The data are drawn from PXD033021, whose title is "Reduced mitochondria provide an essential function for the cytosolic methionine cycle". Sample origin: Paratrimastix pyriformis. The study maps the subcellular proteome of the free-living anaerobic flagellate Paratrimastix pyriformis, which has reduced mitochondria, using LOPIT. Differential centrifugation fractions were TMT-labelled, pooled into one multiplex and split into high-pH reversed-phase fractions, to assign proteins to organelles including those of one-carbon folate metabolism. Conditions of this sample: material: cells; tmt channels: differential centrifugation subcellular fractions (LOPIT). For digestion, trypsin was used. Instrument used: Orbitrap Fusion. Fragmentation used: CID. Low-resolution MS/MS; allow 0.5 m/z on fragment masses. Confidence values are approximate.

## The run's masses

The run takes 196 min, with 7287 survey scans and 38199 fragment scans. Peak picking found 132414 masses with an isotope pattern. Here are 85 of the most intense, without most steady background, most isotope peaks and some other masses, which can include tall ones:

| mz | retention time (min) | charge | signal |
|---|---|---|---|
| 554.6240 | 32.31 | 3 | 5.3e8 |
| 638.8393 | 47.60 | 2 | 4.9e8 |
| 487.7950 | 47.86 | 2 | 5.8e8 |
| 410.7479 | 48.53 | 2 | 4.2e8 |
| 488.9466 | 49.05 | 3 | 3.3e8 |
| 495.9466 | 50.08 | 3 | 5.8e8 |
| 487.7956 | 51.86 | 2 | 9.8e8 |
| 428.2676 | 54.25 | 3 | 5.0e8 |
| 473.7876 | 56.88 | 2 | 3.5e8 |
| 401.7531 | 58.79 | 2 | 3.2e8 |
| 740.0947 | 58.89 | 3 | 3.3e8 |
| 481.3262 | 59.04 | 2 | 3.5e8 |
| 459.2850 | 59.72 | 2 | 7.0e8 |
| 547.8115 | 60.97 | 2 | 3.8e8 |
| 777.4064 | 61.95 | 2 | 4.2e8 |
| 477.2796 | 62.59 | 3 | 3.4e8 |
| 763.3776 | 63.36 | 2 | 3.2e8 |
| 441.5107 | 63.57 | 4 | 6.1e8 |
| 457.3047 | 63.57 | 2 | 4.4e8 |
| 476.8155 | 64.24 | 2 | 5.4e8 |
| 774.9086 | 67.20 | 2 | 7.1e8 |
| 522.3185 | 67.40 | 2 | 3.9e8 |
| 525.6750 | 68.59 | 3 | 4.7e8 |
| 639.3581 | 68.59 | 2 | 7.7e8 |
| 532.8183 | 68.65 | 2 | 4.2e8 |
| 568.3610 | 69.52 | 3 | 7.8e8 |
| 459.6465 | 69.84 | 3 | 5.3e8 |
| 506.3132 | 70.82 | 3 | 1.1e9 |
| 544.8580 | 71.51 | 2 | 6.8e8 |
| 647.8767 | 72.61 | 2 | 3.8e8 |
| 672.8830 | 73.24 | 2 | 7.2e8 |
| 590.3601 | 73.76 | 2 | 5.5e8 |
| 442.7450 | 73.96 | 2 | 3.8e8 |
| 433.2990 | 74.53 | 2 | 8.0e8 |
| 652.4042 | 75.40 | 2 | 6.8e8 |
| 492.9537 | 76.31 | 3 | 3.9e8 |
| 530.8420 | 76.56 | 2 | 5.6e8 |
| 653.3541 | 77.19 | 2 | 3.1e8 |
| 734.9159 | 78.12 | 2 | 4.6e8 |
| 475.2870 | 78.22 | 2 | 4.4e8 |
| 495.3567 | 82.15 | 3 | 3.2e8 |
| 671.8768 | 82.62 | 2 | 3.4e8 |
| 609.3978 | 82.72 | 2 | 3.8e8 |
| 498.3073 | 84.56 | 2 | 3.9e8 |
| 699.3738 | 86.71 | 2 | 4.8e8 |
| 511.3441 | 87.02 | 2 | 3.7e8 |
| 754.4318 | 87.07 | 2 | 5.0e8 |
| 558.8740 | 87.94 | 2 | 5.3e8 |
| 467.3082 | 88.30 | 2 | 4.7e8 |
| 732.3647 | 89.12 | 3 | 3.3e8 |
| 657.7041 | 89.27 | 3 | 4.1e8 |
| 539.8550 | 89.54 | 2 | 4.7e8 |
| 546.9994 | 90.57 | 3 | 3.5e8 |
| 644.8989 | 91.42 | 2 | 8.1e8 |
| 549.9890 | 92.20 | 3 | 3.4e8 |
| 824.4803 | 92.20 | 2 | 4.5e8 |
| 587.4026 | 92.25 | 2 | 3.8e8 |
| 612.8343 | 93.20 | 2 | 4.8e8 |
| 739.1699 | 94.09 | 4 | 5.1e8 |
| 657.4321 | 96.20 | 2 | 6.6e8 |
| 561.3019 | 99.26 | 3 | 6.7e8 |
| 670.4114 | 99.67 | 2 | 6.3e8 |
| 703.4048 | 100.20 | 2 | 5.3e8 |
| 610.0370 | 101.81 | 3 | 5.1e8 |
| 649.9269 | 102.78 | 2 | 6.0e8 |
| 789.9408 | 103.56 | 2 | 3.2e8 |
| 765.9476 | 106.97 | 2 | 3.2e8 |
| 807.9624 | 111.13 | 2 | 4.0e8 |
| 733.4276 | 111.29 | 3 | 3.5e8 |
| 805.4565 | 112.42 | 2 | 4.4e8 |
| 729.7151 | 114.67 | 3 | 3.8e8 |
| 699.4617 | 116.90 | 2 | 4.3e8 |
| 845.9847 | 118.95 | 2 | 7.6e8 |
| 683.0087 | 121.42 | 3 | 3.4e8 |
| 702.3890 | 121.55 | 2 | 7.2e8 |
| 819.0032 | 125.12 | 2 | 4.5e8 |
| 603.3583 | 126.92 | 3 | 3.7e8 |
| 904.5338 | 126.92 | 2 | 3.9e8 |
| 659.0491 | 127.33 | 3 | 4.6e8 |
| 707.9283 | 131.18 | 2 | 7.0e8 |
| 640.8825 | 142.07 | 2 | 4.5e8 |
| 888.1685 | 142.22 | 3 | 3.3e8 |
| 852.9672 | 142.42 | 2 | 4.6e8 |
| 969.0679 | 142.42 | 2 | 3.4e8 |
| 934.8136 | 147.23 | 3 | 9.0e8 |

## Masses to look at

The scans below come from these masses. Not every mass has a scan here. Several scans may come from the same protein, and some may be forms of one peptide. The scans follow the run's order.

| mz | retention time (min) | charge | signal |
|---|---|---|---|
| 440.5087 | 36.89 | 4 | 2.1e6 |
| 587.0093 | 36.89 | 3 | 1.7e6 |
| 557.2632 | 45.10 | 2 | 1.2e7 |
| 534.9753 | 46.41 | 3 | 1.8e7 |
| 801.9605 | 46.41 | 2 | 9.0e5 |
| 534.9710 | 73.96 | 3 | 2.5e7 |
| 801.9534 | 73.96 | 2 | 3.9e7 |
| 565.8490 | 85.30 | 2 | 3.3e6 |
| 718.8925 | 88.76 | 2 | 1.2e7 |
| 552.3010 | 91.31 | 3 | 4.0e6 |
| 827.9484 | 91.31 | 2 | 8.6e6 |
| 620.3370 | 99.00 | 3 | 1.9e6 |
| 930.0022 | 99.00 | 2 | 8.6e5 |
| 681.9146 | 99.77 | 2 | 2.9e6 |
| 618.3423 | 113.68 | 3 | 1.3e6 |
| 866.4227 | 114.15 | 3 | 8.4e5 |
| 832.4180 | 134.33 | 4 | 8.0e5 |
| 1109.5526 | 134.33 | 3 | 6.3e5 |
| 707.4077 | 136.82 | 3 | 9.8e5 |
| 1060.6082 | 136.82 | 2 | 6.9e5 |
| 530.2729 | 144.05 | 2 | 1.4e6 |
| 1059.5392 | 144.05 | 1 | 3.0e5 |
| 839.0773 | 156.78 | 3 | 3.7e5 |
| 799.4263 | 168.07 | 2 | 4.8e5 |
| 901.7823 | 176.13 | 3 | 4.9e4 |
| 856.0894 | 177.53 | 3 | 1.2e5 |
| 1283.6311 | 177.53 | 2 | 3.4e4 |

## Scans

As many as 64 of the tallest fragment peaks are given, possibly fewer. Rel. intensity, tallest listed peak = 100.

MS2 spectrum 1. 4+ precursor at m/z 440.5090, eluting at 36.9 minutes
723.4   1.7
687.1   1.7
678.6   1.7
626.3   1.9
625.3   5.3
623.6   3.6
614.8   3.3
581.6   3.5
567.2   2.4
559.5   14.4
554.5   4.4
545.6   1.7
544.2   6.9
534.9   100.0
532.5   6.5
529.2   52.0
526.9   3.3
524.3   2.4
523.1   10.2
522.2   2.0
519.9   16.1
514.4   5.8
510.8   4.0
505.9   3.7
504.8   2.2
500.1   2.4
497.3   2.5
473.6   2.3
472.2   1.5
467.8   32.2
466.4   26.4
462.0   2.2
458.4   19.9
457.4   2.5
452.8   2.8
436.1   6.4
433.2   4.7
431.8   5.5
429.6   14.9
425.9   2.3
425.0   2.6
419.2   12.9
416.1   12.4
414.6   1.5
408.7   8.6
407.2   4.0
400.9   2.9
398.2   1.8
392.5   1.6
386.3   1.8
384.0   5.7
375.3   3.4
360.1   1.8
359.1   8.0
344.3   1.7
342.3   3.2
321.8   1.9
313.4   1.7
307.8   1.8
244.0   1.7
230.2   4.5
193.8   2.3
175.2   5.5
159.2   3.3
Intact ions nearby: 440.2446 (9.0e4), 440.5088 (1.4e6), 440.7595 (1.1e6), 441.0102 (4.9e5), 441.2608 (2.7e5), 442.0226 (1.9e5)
Match: (tmt)-RQQWTNK(tmt)PSR
Match probability: 0.99
Protein: Alpha-galactosidase (PAPYR_53, A0ABQ8V192)
Fragment matches: 159.2 imm(W); 175.2 y1; 359.1 y3 or y4^2; 416.1 y5^2 or y8^3; 466.4 y6^2; 467.8 b7^3; 514.4 b2; 529.2 b9^3; 559.5 y7^2; 623.6 y8^2

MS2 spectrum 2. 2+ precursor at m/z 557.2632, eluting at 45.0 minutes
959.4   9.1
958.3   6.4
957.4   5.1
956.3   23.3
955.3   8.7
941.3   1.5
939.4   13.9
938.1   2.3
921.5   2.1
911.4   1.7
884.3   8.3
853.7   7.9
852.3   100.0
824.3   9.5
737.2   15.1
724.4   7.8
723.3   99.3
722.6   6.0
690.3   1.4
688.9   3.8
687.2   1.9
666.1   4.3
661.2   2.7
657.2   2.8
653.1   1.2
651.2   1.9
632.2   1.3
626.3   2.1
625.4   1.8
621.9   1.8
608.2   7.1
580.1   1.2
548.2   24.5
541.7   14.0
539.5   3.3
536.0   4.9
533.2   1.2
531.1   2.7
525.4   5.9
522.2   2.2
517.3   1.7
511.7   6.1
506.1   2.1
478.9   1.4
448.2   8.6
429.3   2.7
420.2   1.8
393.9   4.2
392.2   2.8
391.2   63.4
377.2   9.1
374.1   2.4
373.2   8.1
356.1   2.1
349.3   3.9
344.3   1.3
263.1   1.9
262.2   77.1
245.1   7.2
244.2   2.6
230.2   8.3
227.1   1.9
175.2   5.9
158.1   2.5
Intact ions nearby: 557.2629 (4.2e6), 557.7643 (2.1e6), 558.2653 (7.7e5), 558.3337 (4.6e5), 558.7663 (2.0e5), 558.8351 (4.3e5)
Match: (tmt)-FAC(cam)DESR
Match probability: 0.99
Protein: Alpha-galactosidase (PAPYR_53, A0ABQ8V192)
Fragment matches: 158.1 y1-17; 175.2 y1; 262.2 y2; 349.3 a1; 373.2 y3-18; 377.2 b1; 391.2 y3; 392.2 y3 13C; 448.2 b2; 506.1 y4; 548.2 precursor-18^2; 608.2 b3; 723.3 b4; 724.4 b4 13C; 737.2 y6; 824.3 a5; 852.3 b5; 921.5 b6-18; 939.4 b6

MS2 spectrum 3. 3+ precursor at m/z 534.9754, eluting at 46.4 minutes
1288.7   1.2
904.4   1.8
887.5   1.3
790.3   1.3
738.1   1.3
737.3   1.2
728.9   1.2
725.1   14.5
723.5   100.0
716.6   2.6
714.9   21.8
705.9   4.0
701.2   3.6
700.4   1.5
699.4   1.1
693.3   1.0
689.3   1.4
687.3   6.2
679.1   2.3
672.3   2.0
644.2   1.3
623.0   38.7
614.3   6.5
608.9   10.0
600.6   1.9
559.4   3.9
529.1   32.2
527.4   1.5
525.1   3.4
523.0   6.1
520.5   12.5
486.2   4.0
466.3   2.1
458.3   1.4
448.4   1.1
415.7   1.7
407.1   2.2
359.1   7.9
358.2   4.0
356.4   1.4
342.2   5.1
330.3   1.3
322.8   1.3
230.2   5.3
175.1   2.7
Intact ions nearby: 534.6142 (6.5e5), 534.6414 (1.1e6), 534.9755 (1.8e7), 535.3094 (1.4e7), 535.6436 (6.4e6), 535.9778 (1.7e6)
Relative to scan 1, the neutral mass is about 156.10 Da lighter. Shared peaks include scan 1's y1, y6^2 and y7^2. Shifted by that mass: scan 1's b2 to 358.2 (b1 here).
Match: (tmt)-QQWTNK(tmt)PSR
Match probability: 0.99
Protein: Alpha-galactosidase (PAPYR_53, A0ABQ8V192)
Fragment matches: 175.1 y1; 342.2 y3-17; 358.2 b1; 359.1 y3; 466.3 y6^2; 486.2 b2; 529.1 precursor-18^3; 559.4 y7^2; 623.0 b6^2; 672.3 b3; 705.9 b8-18^2; 714.9 b8^2; 887.5 b5

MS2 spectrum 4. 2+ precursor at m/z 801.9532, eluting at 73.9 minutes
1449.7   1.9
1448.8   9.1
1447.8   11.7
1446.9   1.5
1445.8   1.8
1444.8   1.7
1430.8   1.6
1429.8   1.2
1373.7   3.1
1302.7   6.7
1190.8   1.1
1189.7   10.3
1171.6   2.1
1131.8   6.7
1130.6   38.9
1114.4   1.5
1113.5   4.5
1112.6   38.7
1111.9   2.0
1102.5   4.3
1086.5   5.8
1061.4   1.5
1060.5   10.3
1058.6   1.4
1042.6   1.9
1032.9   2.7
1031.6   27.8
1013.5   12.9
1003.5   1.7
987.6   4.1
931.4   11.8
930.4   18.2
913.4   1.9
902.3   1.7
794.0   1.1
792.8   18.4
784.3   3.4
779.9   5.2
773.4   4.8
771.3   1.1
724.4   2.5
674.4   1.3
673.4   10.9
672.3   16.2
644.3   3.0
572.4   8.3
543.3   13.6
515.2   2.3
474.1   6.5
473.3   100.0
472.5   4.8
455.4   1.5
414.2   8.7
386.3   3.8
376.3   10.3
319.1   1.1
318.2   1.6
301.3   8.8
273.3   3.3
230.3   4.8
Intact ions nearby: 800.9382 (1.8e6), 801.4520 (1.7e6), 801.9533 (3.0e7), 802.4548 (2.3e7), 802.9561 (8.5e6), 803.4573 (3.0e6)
Match: (tmt)-AIEEEETVPK(tmt)
Match probability: 0.99
Protein: Sm protein F (PAPYR_9270, A0ABQ8U8R7)
Fragment matches: 273.3 a1; 301.3 b1; 376.3 y1; 386.3 a2; 414.2 b2; 473.3 y2; 474.1 y2 13C; 515.2 a3; 543.3 b3; 572.4 y3; 644.3 a4; 672.3 b4; 673.4 y4; 674.4 y4 13C; 773.4 a5; 792.8 precursor-18^2; 930.4 b6; 1013.5 b7-18; 1031.6 b7; 1060.5 y7; 1061.4 y7 13C; 1102.5 a8; 1112.6 b8-18; 1130.6 b8; 1171.6 y8-18; 1189.7 y8; 1190.8 y8 13C; 1302.7 y9

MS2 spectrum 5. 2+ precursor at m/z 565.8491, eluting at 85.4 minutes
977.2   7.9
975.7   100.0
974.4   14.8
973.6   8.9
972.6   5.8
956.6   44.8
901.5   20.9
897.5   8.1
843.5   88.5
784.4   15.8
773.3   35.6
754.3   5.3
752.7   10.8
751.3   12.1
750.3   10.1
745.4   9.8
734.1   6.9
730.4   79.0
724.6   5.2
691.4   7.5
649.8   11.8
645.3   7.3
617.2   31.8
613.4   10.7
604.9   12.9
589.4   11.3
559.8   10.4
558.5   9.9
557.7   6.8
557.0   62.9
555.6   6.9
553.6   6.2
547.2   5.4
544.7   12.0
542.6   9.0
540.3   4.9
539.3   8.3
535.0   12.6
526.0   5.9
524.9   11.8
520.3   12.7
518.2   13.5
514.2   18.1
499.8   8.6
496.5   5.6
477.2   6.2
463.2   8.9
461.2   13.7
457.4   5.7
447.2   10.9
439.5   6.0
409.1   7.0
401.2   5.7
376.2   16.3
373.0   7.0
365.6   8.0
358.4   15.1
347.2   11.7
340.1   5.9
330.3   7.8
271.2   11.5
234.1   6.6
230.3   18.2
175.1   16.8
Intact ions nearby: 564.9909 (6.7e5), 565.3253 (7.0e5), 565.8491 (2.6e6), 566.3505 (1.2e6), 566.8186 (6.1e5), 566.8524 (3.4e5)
Match: (tmt)-QC(cam)VLLLR
Match probability: 0.99
Protein: 26S proteasome non-ATPase regulatory subunit 2 (PAPYR_8540, A0ABQ8UAF9)
Fragment matches: 175.1 y1; 271.2 y2-17; 330.3 a1; 358.4 b1; 401.2 y3; 514.2 y4; 518.2 b2; 557.0 precursor-18^2; 589.4 a3; 613.4 y5; 617.2 b3; 730.4 b4; 773.3 y6; 843.5 b5; 956.6 b6

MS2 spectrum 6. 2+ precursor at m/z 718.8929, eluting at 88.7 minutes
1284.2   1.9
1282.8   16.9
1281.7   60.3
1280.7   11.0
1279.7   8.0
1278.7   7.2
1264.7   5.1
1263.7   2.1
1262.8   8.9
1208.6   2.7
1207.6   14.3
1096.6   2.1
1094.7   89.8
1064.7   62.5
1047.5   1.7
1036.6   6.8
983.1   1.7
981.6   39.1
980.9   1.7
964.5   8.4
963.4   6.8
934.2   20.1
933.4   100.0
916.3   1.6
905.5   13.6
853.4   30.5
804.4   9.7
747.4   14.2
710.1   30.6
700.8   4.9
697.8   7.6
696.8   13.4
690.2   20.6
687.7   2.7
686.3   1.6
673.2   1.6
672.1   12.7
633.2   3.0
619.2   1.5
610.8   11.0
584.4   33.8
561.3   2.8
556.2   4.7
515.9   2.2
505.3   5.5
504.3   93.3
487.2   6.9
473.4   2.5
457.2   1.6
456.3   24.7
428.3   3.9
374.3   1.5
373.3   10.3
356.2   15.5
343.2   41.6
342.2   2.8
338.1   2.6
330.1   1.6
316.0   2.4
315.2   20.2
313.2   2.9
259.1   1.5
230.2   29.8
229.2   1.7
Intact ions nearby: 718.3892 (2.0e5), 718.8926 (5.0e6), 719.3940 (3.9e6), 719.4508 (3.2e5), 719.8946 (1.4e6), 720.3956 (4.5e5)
Match: (tmt)-IIQYGEMPTR
Match probability: 0.99
Protein: 26S proteasome non-ATPase regulatory subunit 2 (PAPYR_8540, A0ABQ8UAF9)
Fragment matches: 315.2 a1; 343.2 b1; 356.2 y3-17; 373.3 y3; 374.3 y3 13C; 428.3 a2; 456.3 b2; 457.2 b2 13C; 487.2 y4-17; 504.3 y4; 505.3 y4 13C; 584.4 b3; 633.2 y5; 690.2 y6; 710.1 precursor-18^2; 747.4 b4; 804.4 b5; 853.4 y7; 905.5 a6; 933.4 b6; 934.2 b6 13C; 963.4 y8-18; 964.5 y8-17; 981.6 y8; 1036.6 a7; 1064.7 b7; 1094.7 y9; 1262.8 b9; 1263.7 b9 13C

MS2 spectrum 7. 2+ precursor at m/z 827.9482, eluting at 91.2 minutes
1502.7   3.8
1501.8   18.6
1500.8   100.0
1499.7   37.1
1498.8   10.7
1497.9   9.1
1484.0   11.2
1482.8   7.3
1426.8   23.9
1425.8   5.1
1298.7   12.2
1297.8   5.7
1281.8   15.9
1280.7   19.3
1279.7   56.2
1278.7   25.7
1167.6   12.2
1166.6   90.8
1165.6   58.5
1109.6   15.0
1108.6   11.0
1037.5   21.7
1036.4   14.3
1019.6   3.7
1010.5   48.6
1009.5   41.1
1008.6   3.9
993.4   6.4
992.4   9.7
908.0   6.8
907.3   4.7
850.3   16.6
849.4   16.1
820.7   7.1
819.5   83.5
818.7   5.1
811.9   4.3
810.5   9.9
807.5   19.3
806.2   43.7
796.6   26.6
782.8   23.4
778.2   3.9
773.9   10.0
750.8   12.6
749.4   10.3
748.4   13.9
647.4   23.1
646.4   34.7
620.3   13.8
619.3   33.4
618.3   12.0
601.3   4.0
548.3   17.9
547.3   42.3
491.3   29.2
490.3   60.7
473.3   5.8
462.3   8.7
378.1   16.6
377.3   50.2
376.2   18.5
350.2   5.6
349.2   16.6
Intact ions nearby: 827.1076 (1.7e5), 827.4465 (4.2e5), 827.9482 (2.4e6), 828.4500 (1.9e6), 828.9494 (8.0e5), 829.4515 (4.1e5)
Match: (tmt)-FLGVC(cam)TEENK(tmt)
Match probability: 0.99
Protein: 26S proteasome non-ATPase regulatory subunit 2 (PAPYR_8540, A0ABQ8UAF9)
Fragment matches: 349.2 a1; 376.2 y1; 377.3 b1; 378.1 b1 13C; 462.3 a2; 490.3 y2 or b2; 547.3 b3; 548.3 b3 13C; 601.3 y3-18; 619.3 y3; 620.3 y3 13C; 646.4 b4; 748.4 y4; 849.4 y5; 992.4 y6-17; 993.4 y6-17 13C; 1008.6 a7; 1009.5 y6; 1036.4 b7; 1108.6 y7; 1165.6 y8; 1278.7 y9; 1279.7 b9; 1280.7 b9 13C

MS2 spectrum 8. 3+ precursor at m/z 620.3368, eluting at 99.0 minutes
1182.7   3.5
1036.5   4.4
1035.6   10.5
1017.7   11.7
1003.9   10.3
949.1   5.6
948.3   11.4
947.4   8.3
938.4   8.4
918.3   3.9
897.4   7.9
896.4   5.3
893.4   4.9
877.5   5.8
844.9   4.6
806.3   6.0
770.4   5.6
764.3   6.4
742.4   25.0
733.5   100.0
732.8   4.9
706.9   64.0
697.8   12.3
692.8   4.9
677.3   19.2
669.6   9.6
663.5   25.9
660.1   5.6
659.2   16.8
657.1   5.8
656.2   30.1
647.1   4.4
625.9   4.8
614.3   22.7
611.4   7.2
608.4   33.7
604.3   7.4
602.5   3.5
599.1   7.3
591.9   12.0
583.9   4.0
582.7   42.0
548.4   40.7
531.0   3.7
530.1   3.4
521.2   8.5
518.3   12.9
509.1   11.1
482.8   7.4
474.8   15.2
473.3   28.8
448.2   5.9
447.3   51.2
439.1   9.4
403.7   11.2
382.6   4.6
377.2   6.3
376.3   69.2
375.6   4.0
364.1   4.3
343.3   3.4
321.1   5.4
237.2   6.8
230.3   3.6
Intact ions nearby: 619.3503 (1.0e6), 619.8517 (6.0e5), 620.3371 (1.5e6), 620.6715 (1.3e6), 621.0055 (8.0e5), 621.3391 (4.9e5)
Match: (tmt)-YQQDLASFETAK(tmt)
Match probability: 0.99
Protein: Multidrug resistance-associated protein (PAPYR_10080, A0ABQ8UCF3)
Fragment matches: 376.3 y1; 377.2 y1 13C; 447.3 y2; 448.2 y2 13C; 474.8 b6^2; 518.3 b7^2; 521.2 b2; 548.4 y3; 582.7 b8-18^2; 591.9 b8^2; 656.2 b9^2; 669.6 y10^2; 677.3 y4; 697.8 b10-18^2; 706.9 b10^2; 733.5 b11-18^2; 742.4 b11^2; 764.3 b4; 877.5 b5; 948.3 b6; 1035.6 b7; 1036.5 b7 13C; 1182.7 b8

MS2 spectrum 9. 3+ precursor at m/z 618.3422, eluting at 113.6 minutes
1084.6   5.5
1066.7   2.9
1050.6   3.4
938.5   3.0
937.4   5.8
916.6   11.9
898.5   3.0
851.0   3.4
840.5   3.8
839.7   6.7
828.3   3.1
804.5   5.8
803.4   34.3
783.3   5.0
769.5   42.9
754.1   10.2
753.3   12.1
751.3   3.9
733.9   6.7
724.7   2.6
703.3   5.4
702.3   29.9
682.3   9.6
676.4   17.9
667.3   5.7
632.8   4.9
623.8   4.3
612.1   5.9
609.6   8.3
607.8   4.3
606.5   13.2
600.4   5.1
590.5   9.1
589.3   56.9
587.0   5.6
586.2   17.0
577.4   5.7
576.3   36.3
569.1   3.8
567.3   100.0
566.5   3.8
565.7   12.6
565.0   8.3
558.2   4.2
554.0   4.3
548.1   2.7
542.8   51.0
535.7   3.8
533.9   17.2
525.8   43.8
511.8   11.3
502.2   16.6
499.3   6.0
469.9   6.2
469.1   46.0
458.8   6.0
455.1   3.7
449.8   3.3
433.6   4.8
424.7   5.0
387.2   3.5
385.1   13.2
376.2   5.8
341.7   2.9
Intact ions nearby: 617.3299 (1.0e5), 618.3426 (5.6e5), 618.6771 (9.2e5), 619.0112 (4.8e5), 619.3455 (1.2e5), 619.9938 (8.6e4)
Match: (tmt)-HEWSPALTISDVLR
Match probability: 0.99
Protein: Ubiquitin-conjugating enzyme E2 2 (PAPYR_2076, A0ABQ8UVA8)
Fragment matches: 385.1 b4^2; 387.2 y3; 433.6 b5^2; 458.8 y8^2; 469.1 b6^2; 502.2 y4; 525.8 b7^2; 533.9 y10-18^2; 542.8 y10^2; 567.3 b8-18^2; 576.3 b8^2; 586.2 y11^2; 589.3 y5; 590.5 y5 13C; 632.8 b9^2; 676.4 b10^2; 682.3 b3; 702.3 y6; 703.3 y6 13C; 733.9 b11^2; 769.5 b4; 803.4 y7; 804.5 y7 13C; 898.5 y8-18; 916.6 y8; 937.4 b6; 938.5 b6 13C; 1050.6 b7; 1084.6 y10

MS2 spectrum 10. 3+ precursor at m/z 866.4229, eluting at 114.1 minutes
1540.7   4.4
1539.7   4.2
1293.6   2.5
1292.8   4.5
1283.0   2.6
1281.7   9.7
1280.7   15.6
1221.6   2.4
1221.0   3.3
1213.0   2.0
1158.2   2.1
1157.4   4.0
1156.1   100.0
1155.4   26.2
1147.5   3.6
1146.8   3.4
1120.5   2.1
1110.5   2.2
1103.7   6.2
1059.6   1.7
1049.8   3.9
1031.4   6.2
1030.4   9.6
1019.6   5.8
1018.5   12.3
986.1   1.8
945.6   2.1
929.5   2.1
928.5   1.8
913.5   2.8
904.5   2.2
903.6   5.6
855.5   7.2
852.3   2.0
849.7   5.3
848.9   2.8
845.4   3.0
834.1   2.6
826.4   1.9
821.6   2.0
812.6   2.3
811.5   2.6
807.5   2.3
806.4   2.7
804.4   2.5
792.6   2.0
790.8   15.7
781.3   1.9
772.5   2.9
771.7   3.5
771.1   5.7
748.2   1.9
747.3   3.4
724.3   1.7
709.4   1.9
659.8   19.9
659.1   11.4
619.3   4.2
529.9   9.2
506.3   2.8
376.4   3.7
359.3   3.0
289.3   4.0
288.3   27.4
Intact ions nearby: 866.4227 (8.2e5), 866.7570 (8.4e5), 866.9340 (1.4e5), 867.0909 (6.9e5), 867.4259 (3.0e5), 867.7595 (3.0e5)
Match: (tmt)-EFIQGVDFDGSDIC(cam)ERPDLR
Match probability: 0.99
Protein: Alpha-galactosidase (PAPYR_53, A0ABQ8V192)
Fragment matches: 288.3 y2; 359.3 b1; 506.3 b2; 529.9 y8^2; 619.3 b3; 659.8 y11^2; 790.8 y13^2; 804.4 b5; 903.6 b6; 904.5 b6 13C; 945.6 y7; 1018.5 b7; 1019.6 b7 13C; 1049.8 b16^2; 1155.4 b18^2 or y9-18; 1280.7 b9; 1281.7 b9 13C; 1539.7 b12; 1540.7 b12 13C

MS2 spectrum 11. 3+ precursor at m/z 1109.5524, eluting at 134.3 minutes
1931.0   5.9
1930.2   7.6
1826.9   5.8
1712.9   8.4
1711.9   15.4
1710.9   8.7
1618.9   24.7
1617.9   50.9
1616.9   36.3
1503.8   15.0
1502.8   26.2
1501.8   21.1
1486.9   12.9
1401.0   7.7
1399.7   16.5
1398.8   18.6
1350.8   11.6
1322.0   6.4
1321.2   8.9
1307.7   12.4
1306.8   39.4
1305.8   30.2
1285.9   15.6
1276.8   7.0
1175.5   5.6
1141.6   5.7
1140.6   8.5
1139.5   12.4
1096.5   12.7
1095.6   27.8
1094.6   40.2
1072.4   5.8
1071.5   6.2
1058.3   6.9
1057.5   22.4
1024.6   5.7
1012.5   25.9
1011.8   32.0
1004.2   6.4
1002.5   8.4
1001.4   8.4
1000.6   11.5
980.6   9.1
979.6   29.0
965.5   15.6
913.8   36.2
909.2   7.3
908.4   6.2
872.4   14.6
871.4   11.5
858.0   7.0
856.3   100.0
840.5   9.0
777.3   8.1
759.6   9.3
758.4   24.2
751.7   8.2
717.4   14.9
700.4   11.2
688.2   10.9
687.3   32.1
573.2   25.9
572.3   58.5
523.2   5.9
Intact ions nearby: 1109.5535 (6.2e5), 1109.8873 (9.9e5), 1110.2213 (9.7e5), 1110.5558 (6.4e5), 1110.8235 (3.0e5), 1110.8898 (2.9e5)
Match: (tmt)-AIYSLMADPNPVDPQSPETAEIADPATQR
Match probability: 0.99
Protein: Ubiquitin-conjugating enzyme E2 2 (PAPYR_2076, A0ABQ8UVA8)
Fragment matches: 572.3 y5; 573.2 y5 13C; 687.3 y6; 688.2 y6 13C; 751.7 b12^2; 758.4 y7; 777.3 b5; 856.3 y16^2; 871.4 y8; 908.4 b6; 913.8 y17^2; 965.5 b16^2; 979.6 b7; 980.6 b7 13C; 1000.6 y9; 1001.4 y9 13C; 1002.5 y19-18^2; 1011.8 y19^2; 1071.5 y10; 1094.6 b8; 1095.6 b8 13C; 1305.8 b10; 1398.8 y13; 1399.7 y13 13C; 1501.8 b12; 1616.9 b13; 1710.9 y16

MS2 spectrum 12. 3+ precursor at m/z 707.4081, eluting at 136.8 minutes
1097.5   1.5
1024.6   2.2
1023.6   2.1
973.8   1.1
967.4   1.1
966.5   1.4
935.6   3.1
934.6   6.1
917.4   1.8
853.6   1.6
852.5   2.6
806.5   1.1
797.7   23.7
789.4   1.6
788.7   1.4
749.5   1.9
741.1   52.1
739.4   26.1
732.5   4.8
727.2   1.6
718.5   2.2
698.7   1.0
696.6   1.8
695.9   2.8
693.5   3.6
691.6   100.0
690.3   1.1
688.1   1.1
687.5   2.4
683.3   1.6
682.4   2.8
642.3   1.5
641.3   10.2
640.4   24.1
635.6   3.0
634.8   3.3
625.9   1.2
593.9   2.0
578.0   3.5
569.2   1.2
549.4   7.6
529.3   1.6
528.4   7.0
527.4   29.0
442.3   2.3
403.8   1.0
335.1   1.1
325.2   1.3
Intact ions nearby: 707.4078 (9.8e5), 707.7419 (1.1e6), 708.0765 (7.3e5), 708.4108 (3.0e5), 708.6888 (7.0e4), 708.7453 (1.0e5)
Match: (tmt)-VLSYGGQYGNLVLPAALR
Match probability: 0.99
Protein: Uncharacterized protein (PAPYR_10697, A0ABQ8UB50)
Fragment matches: 442.3 b2; 527.4 y5; 528.4 y5 13C; 578.0 b9^2; 593.9 y11^2; 634.8 b10^2; 640.4 y6; 641.3 y6 13C; 682.4 b11-18^2; 691.6 b11^2; 739.4 y7; 741.1 b12^2; 797.7 b13^2; 852.5 y8; 853.6 y8 13C; 934.6 b7; 935.6 b7 13C; 1023.6 y10

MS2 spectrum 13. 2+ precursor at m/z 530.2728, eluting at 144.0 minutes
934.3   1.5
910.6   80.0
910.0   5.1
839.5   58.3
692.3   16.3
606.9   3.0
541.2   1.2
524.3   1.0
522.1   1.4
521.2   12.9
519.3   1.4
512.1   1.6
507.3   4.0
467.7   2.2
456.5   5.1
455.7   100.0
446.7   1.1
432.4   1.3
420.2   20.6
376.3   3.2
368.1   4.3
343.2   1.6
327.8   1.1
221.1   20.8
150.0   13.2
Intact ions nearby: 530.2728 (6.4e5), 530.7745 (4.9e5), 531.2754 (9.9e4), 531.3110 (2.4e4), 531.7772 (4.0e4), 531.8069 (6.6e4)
Match: (tmt)-LADYFAM
Match probability: 0.98
Protein: 26S proteasome non-ATPase regulatory subunit 2 (PAPYR_8540, A0ABQ8UAF9)
Fragment matches: 150.0 y1; 221.1 y2; 343.2 b1; 368.1 y3; 521.2 precursor-18^2; 692.3 b4; 839.5 b5; 910.6 b6

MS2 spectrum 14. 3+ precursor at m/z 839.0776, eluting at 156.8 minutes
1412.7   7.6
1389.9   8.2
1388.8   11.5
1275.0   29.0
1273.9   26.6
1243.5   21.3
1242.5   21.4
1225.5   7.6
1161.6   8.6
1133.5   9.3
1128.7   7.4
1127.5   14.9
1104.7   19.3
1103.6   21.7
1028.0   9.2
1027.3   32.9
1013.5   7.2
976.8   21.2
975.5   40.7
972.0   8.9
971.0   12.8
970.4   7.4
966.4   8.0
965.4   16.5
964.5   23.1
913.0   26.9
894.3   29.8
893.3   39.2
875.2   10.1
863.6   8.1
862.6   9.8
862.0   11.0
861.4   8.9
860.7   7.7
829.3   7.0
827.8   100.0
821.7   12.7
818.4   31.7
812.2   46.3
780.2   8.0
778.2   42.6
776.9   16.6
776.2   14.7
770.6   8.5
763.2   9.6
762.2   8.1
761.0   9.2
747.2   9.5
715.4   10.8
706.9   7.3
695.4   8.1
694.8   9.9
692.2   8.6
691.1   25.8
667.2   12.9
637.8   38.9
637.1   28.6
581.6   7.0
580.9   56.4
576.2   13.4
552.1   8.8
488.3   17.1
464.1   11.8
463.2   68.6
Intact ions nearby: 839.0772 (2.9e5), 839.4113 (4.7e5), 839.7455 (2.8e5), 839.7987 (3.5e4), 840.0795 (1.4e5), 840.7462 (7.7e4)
Match: (tmt)-AVWEFIQGIDYADSDIC(cam)QR
Match probability: 0.99
Protein: Alpha-galactosidase (PAPYR_53, A0ABQ8V192)
Fragment matches: 463.2 y3; 464.1 y3 13C; 576.2 y4; 580.9 b8^2; 637.8 b9^2; 694.8 b10^2; 706.9 y12^2; 715.4 b4; 776.9 b11^2; 778.2 y6; 812.2 b12^2; 818.4 y14-18^2; 827.8 y14^2; 860.7 b13-18^2; 862.6 b5; 893.3 y7; 913.0 b14^2; 964.5 y8; 970.4 b15^2; 975.5 b6; 1027.3 b16^2; 1103.6 b7; 1127.5 y9; 1225.5 y10-17; 1242.5 y10; 1273.9 b9; 1388.8 b10; 1389.9 b10 13C; 1412.7 y12

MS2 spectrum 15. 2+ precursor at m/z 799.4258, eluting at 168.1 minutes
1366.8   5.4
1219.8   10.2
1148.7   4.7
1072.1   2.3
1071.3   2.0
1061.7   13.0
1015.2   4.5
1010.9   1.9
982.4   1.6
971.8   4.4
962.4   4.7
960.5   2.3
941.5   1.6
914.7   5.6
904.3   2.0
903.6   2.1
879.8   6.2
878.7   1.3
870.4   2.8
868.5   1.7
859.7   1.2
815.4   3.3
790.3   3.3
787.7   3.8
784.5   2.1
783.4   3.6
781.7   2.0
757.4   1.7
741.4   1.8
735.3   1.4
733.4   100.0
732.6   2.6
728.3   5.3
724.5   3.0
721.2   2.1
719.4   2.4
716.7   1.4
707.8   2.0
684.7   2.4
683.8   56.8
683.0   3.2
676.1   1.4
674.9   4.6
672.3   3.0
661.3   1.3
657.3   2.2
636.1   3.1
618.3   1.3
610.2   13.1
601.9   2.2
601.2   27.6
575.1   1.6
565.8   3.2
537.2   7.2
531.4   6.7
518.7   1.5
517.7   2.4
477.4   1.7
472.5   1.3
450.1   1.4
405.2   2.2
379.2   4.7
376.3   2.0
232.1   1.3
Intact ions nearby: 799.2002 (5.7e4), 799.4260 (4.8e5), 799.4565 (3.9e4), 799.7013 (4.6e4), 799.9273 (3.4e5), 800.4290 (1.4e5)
Match: (tmt)-ENLAASFVSAFVN
Match probability: 0.99
Protein: 26S proteasome non-ATPase regulatory subunit 2 (PAPYR_8540, A0ABQ8UAF9)
Fragment matches: 232.1 y2; 379.2 y3; 537.2 y5; 657.3 b4; 728.3 b5; 783.4 y7; 784.5 y7 13C; 815.4 b6; 870.4 y8; 962.4 b7; 1061.7 b8; 1148.7 b9; 1219.8 b10; 1366.8 b11

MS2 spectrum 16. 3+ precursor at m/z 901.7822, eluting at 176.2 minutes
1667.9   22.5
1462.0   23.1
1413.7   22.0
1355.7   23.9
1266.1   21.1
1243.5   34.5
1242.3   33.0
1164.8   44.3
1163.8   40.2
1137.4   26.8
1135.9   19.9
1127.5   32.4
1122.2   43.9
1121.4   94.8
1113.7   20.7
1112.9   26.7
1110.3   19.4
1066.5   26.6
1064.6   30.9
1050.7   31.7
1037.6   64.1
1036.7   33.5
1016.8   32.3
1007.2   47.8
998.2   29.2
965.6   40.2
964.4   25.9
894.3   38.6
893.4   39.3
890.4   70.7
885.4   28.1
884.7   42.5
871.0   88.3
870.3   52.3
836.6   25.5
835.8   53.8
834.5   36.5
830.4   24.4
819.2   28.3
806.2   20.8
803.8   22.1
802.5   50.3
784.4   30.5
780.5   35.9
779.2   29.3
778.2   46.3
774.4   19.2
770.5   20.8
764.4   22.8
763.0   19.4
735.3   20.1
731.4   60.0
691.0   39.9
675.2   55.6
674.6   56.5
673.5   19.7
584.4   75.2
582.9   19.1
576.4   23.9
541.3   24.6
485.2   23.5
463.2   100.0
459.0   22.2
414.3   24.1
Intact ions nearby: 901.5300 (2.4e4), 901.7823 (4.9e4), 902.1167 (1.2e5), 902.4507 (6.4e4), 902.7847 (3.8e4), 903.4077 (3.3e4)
Relative to scan 14, the neutral mass is about 188.11 Da heavier. Shared peaks include scan 14's y3, y4, y6, y7, y8, y9 and y10. Moved by the same mass, divided by the ion's charge: that scan's b5 to 1050.7 (b7 here), b6 to 1163.8 (b8 here), b8^2 to 675.2 (b10^2 here), b9 to 1462.0 (b11 here), b9^2 to 731.4 (b11^2 here).
Match: (tmt)-LAAVW(kyn)EFIQGIDYADSDIC(cam)QR
Match probability: 0.90
Protein: Alpha-galactosidase (PAPYR_53, A0ABQ8V192)
Fragment matches: 414.3 b2; 463.2 y3; 485.2 b3; 576.4 y4; 584.4 b4; 675.2 b10^2; 691.0 y5; 731.4 b11^2; 774.4 b5; 778.2 y6; 779.2 y6 13C; 870.3 b13^2; 885.4 b6-18; 893.4 y7; 964.4 y8; 965.6 y16^2; 998.2 b16-18^2; 1007.2 b16^2; 1050.7 b7; 1064.6 b17^2; 1110.3 y18^2; 1121.4 b18^2; 1127.5 y9; 1163.8 b8; 1242.3 y10; 1355.7 y11; 1462.0 b11

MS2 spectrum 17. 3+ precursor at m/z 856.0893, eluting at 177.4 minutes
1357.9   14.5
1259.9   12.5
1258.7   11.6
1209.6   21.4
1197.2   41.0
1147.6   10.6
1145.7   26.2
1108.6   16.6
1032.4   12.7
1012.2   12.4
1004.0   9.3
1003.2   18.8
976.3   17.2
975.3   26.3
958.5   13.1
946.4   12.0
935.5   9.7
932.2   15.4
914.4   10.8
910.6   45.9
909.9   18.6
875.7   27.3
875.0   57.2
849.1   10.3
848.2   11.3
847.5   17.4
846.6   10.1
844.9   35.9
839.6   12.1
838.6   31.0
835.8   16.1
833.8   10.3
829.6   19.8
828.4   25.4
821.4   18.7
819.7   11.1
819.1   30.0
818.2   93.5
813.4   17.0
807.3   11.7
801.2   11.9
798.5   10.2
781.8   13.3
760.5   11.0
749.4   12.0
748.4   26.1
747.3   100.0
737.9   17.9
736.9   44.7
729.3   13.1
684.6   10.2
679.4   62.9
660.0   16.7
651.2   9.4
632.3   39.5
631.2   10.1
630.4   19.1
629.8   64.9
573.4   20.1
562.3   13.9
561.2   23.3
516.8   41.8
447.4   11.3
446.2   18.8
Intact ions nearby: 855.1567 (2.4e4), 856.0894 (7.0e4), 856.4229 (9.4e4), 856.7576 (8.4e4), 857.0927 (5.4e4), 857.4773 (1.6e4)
Match: (tmt)-DEADPAFGLLVDYLADADN(deam)GVR
Match probability: 0.90
Protein: 26S proteasome non-ATPase regulatory subunit 2 (PAPYR_8540, A0ABQ8UAF9)
Fragment matches: 446.2 y4; 516.8 b8^2; 561.2 y5; 632.3 y6; 679.4 b11^2; 729.3 y7-18 or a5; 736.9 b12^2; 747.3 y7; 748.4 y7 13C; 818.2 y8 or b13^2; 828.4 b6; 875.0 b14^2; 910.6 b15^2; 914.4 y9-17; 1032.4 b8; 1145.7 b9; 1209.6 y11; 1258.7 b10

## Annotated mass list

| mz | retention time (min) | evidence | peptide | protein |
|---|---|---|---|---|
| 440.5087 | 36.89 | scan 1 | (tmt)-RQQWTNK(tmt)PSR | Alpha-galactosidase (A0ABQ8V192) |
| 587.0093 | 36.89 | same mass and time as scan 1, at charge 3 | (tmt)-RQQWTNK(tmt)PSR | Alpha-galactosidase (A0ABQ8V192) |
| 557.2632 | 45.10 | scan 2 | (tmt)-FAC(cam)DESR | Alpha-galactosidase (A0ABQ8V192) |
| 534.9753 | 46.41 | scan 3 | (tmt)-QQWTNK(tmt)PSR | Alpha-galactosidase (A0ABQ8V192) |
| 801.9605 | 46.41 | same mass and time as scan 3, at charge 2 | (tmt)-QQWTNK(tmt)PSR | Alpha-galactosidase (A0ABQ8V192) |
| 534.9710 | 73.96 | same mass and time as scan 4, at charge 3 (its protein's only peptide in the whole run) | (tmt)-AIEEEETVPK(tmt) | Sm protein F (A0ABQ8U8R7) (rests on one peptide) |
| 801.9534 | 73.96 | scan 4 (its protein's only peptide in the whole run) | (tmt)-AIEEEETVPK(tmt) | Sm protein F (A0ABQ8U8R7) (rests on one peptide) |
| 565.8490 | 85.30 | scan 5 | (tmt)-QC(cam)VLLLR | 26S proteasome non-ATPase regulatory subunit 2 (A0ABQ8UAF9) |
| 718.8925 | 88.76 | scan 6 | (tmt)-IIQYGEMPTR | 26S proteasome non-ATPase regulatory subunit 2 (A0ABQ8UAF9) |
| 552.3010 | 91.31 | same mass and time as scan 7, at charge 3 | (tmt)-FLGVC(cam)TEENK(tmt) | 26S proteasome non-ATPase regulatory subunit 2 (A0ABQ8UAF9) |
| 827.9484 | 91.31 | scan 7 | (tmt)-FLGVC(cam)TEENK(tmt) | 26S proteasome non-ATPase regulatory subunit 2 (A0ABQ8UAF9) |
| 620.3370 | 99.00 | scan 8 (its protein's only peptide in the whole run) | (tmt)-YQQDLASFETAK(tmt) | Multidrug resistance-associated protein (A0ABQ8UCF3) (rests on one peptide) |
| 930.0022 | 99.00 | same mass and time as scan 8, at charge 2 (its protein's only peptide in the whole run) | (tmt)-YQQDLASFETAK(tmt) | Multidrug resistance-associated protein (A0ABQ8UCF3) (rests on one peptide) |
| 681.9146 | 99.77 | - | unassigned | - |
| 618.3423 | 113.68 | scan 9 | (tmt)-HEWSPALTISDVLR | Ubiquitin-conjugating enzyme E2 2 (A0ABQ8UVA8) |
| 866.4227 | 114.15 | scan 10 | (tmt)-EFIQGVDFDGSDIC(cam)ERPDLR | Alpha-galactosidase (A0ABQ8V192) |
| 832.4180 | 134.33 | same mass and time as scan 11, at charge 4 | (tmt)-AIYSLMADPNPVDPQSPETAEIADPATQR | Ubiquitin-conjugating enzyme E2 2 (A0ABQ8UVA8) |
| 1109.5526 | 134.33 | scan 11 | (tmt)-AIYSLMADPNPVDPQSPETAEIADPATQR | Ubiquitin-conjugating enzyme E2 2 (A0ABQ8UVA8) |
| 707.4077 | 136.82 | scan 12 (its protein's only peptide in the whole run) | (tmt)-VLSYGGQYGNLVLPAALR | Uncharacterized protein (A0ABQ8UB50) (rests on one peptide) |
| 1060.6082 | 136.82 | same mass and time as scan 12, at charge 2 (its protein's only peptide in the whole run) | (tmt)-VLSYGGQYGNLVLPAALR | Uncharacterized protein (A0ABQ8UB50) (rests on one peptide) |
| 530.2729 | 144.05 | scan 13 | (tmt)-LADYFAM | 26S proteasome non-ATPase regulatory subunit 2 (A0ABQ8UAF9) |
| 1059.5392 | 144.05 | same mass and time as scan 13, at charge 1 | (tmt)-LADYFAM | 26S proteasome non-ATPase regulatory subunit 2 (A0ABQ8UAF9) |
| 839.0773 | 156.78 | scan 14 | (tmt)-AVWEFIQGIDYADSDIC(cam)QR | Alpha-galactosidase (A0ABQ8V192) |
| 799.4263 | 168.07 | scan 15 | (tmt)-ENLAASFVSAFVN | 26S proteasome non-ATPase regulatory subunit 2 (A0ABQ8UAF9) |
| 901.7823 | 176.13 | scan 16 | (tmt)-LAAVW(kyn)EFIQGIDYADSDIC(cam)QR | Alpha-galactosidase (A0ABQ8V192) |
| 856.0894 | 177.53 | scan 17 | (tmt)-DEADPAFGLLVDYLADADN(deam)GVR | 26S proteasome non-ATPase regulatory subunit 2 (A0ABQ8UAF9) |
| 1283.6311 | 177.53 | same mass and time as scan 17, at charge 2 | (tmt)-DEADPAFGLLVDYLADADN(deam)GVR | 26S proteasome non-ATPase regulatory subunit 2 (A0ABQ8UAF9) |

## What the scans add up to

- Scans 1, 2, 3, 10, 14 and 16: 6 peptides of Alpha-galactosidase (PAPYR_53, A0ABQ8V192). These scans cover residues 11-30, 57-63, 78-98 and 136-145 of its 223 residues.
- Scans 5, 6, 7, 13, 15 and 17: 6 peptides of 26S proteasome non-ATPase regulatory subunit 2 (PAPYR_8540, A0ABQ8UAF9). These scans cover residues 89-95, 116-122, 165-177, 251-272, 403-412 and 440-449 of its 916 residues.
- Scans 9 and 11: 2 peptides of Ubiquitin-conjugating enzyme E2 2 (PAPYR_2076, A0ABQ8UVA8). These scans cover residues 97-139 of its 145 residues.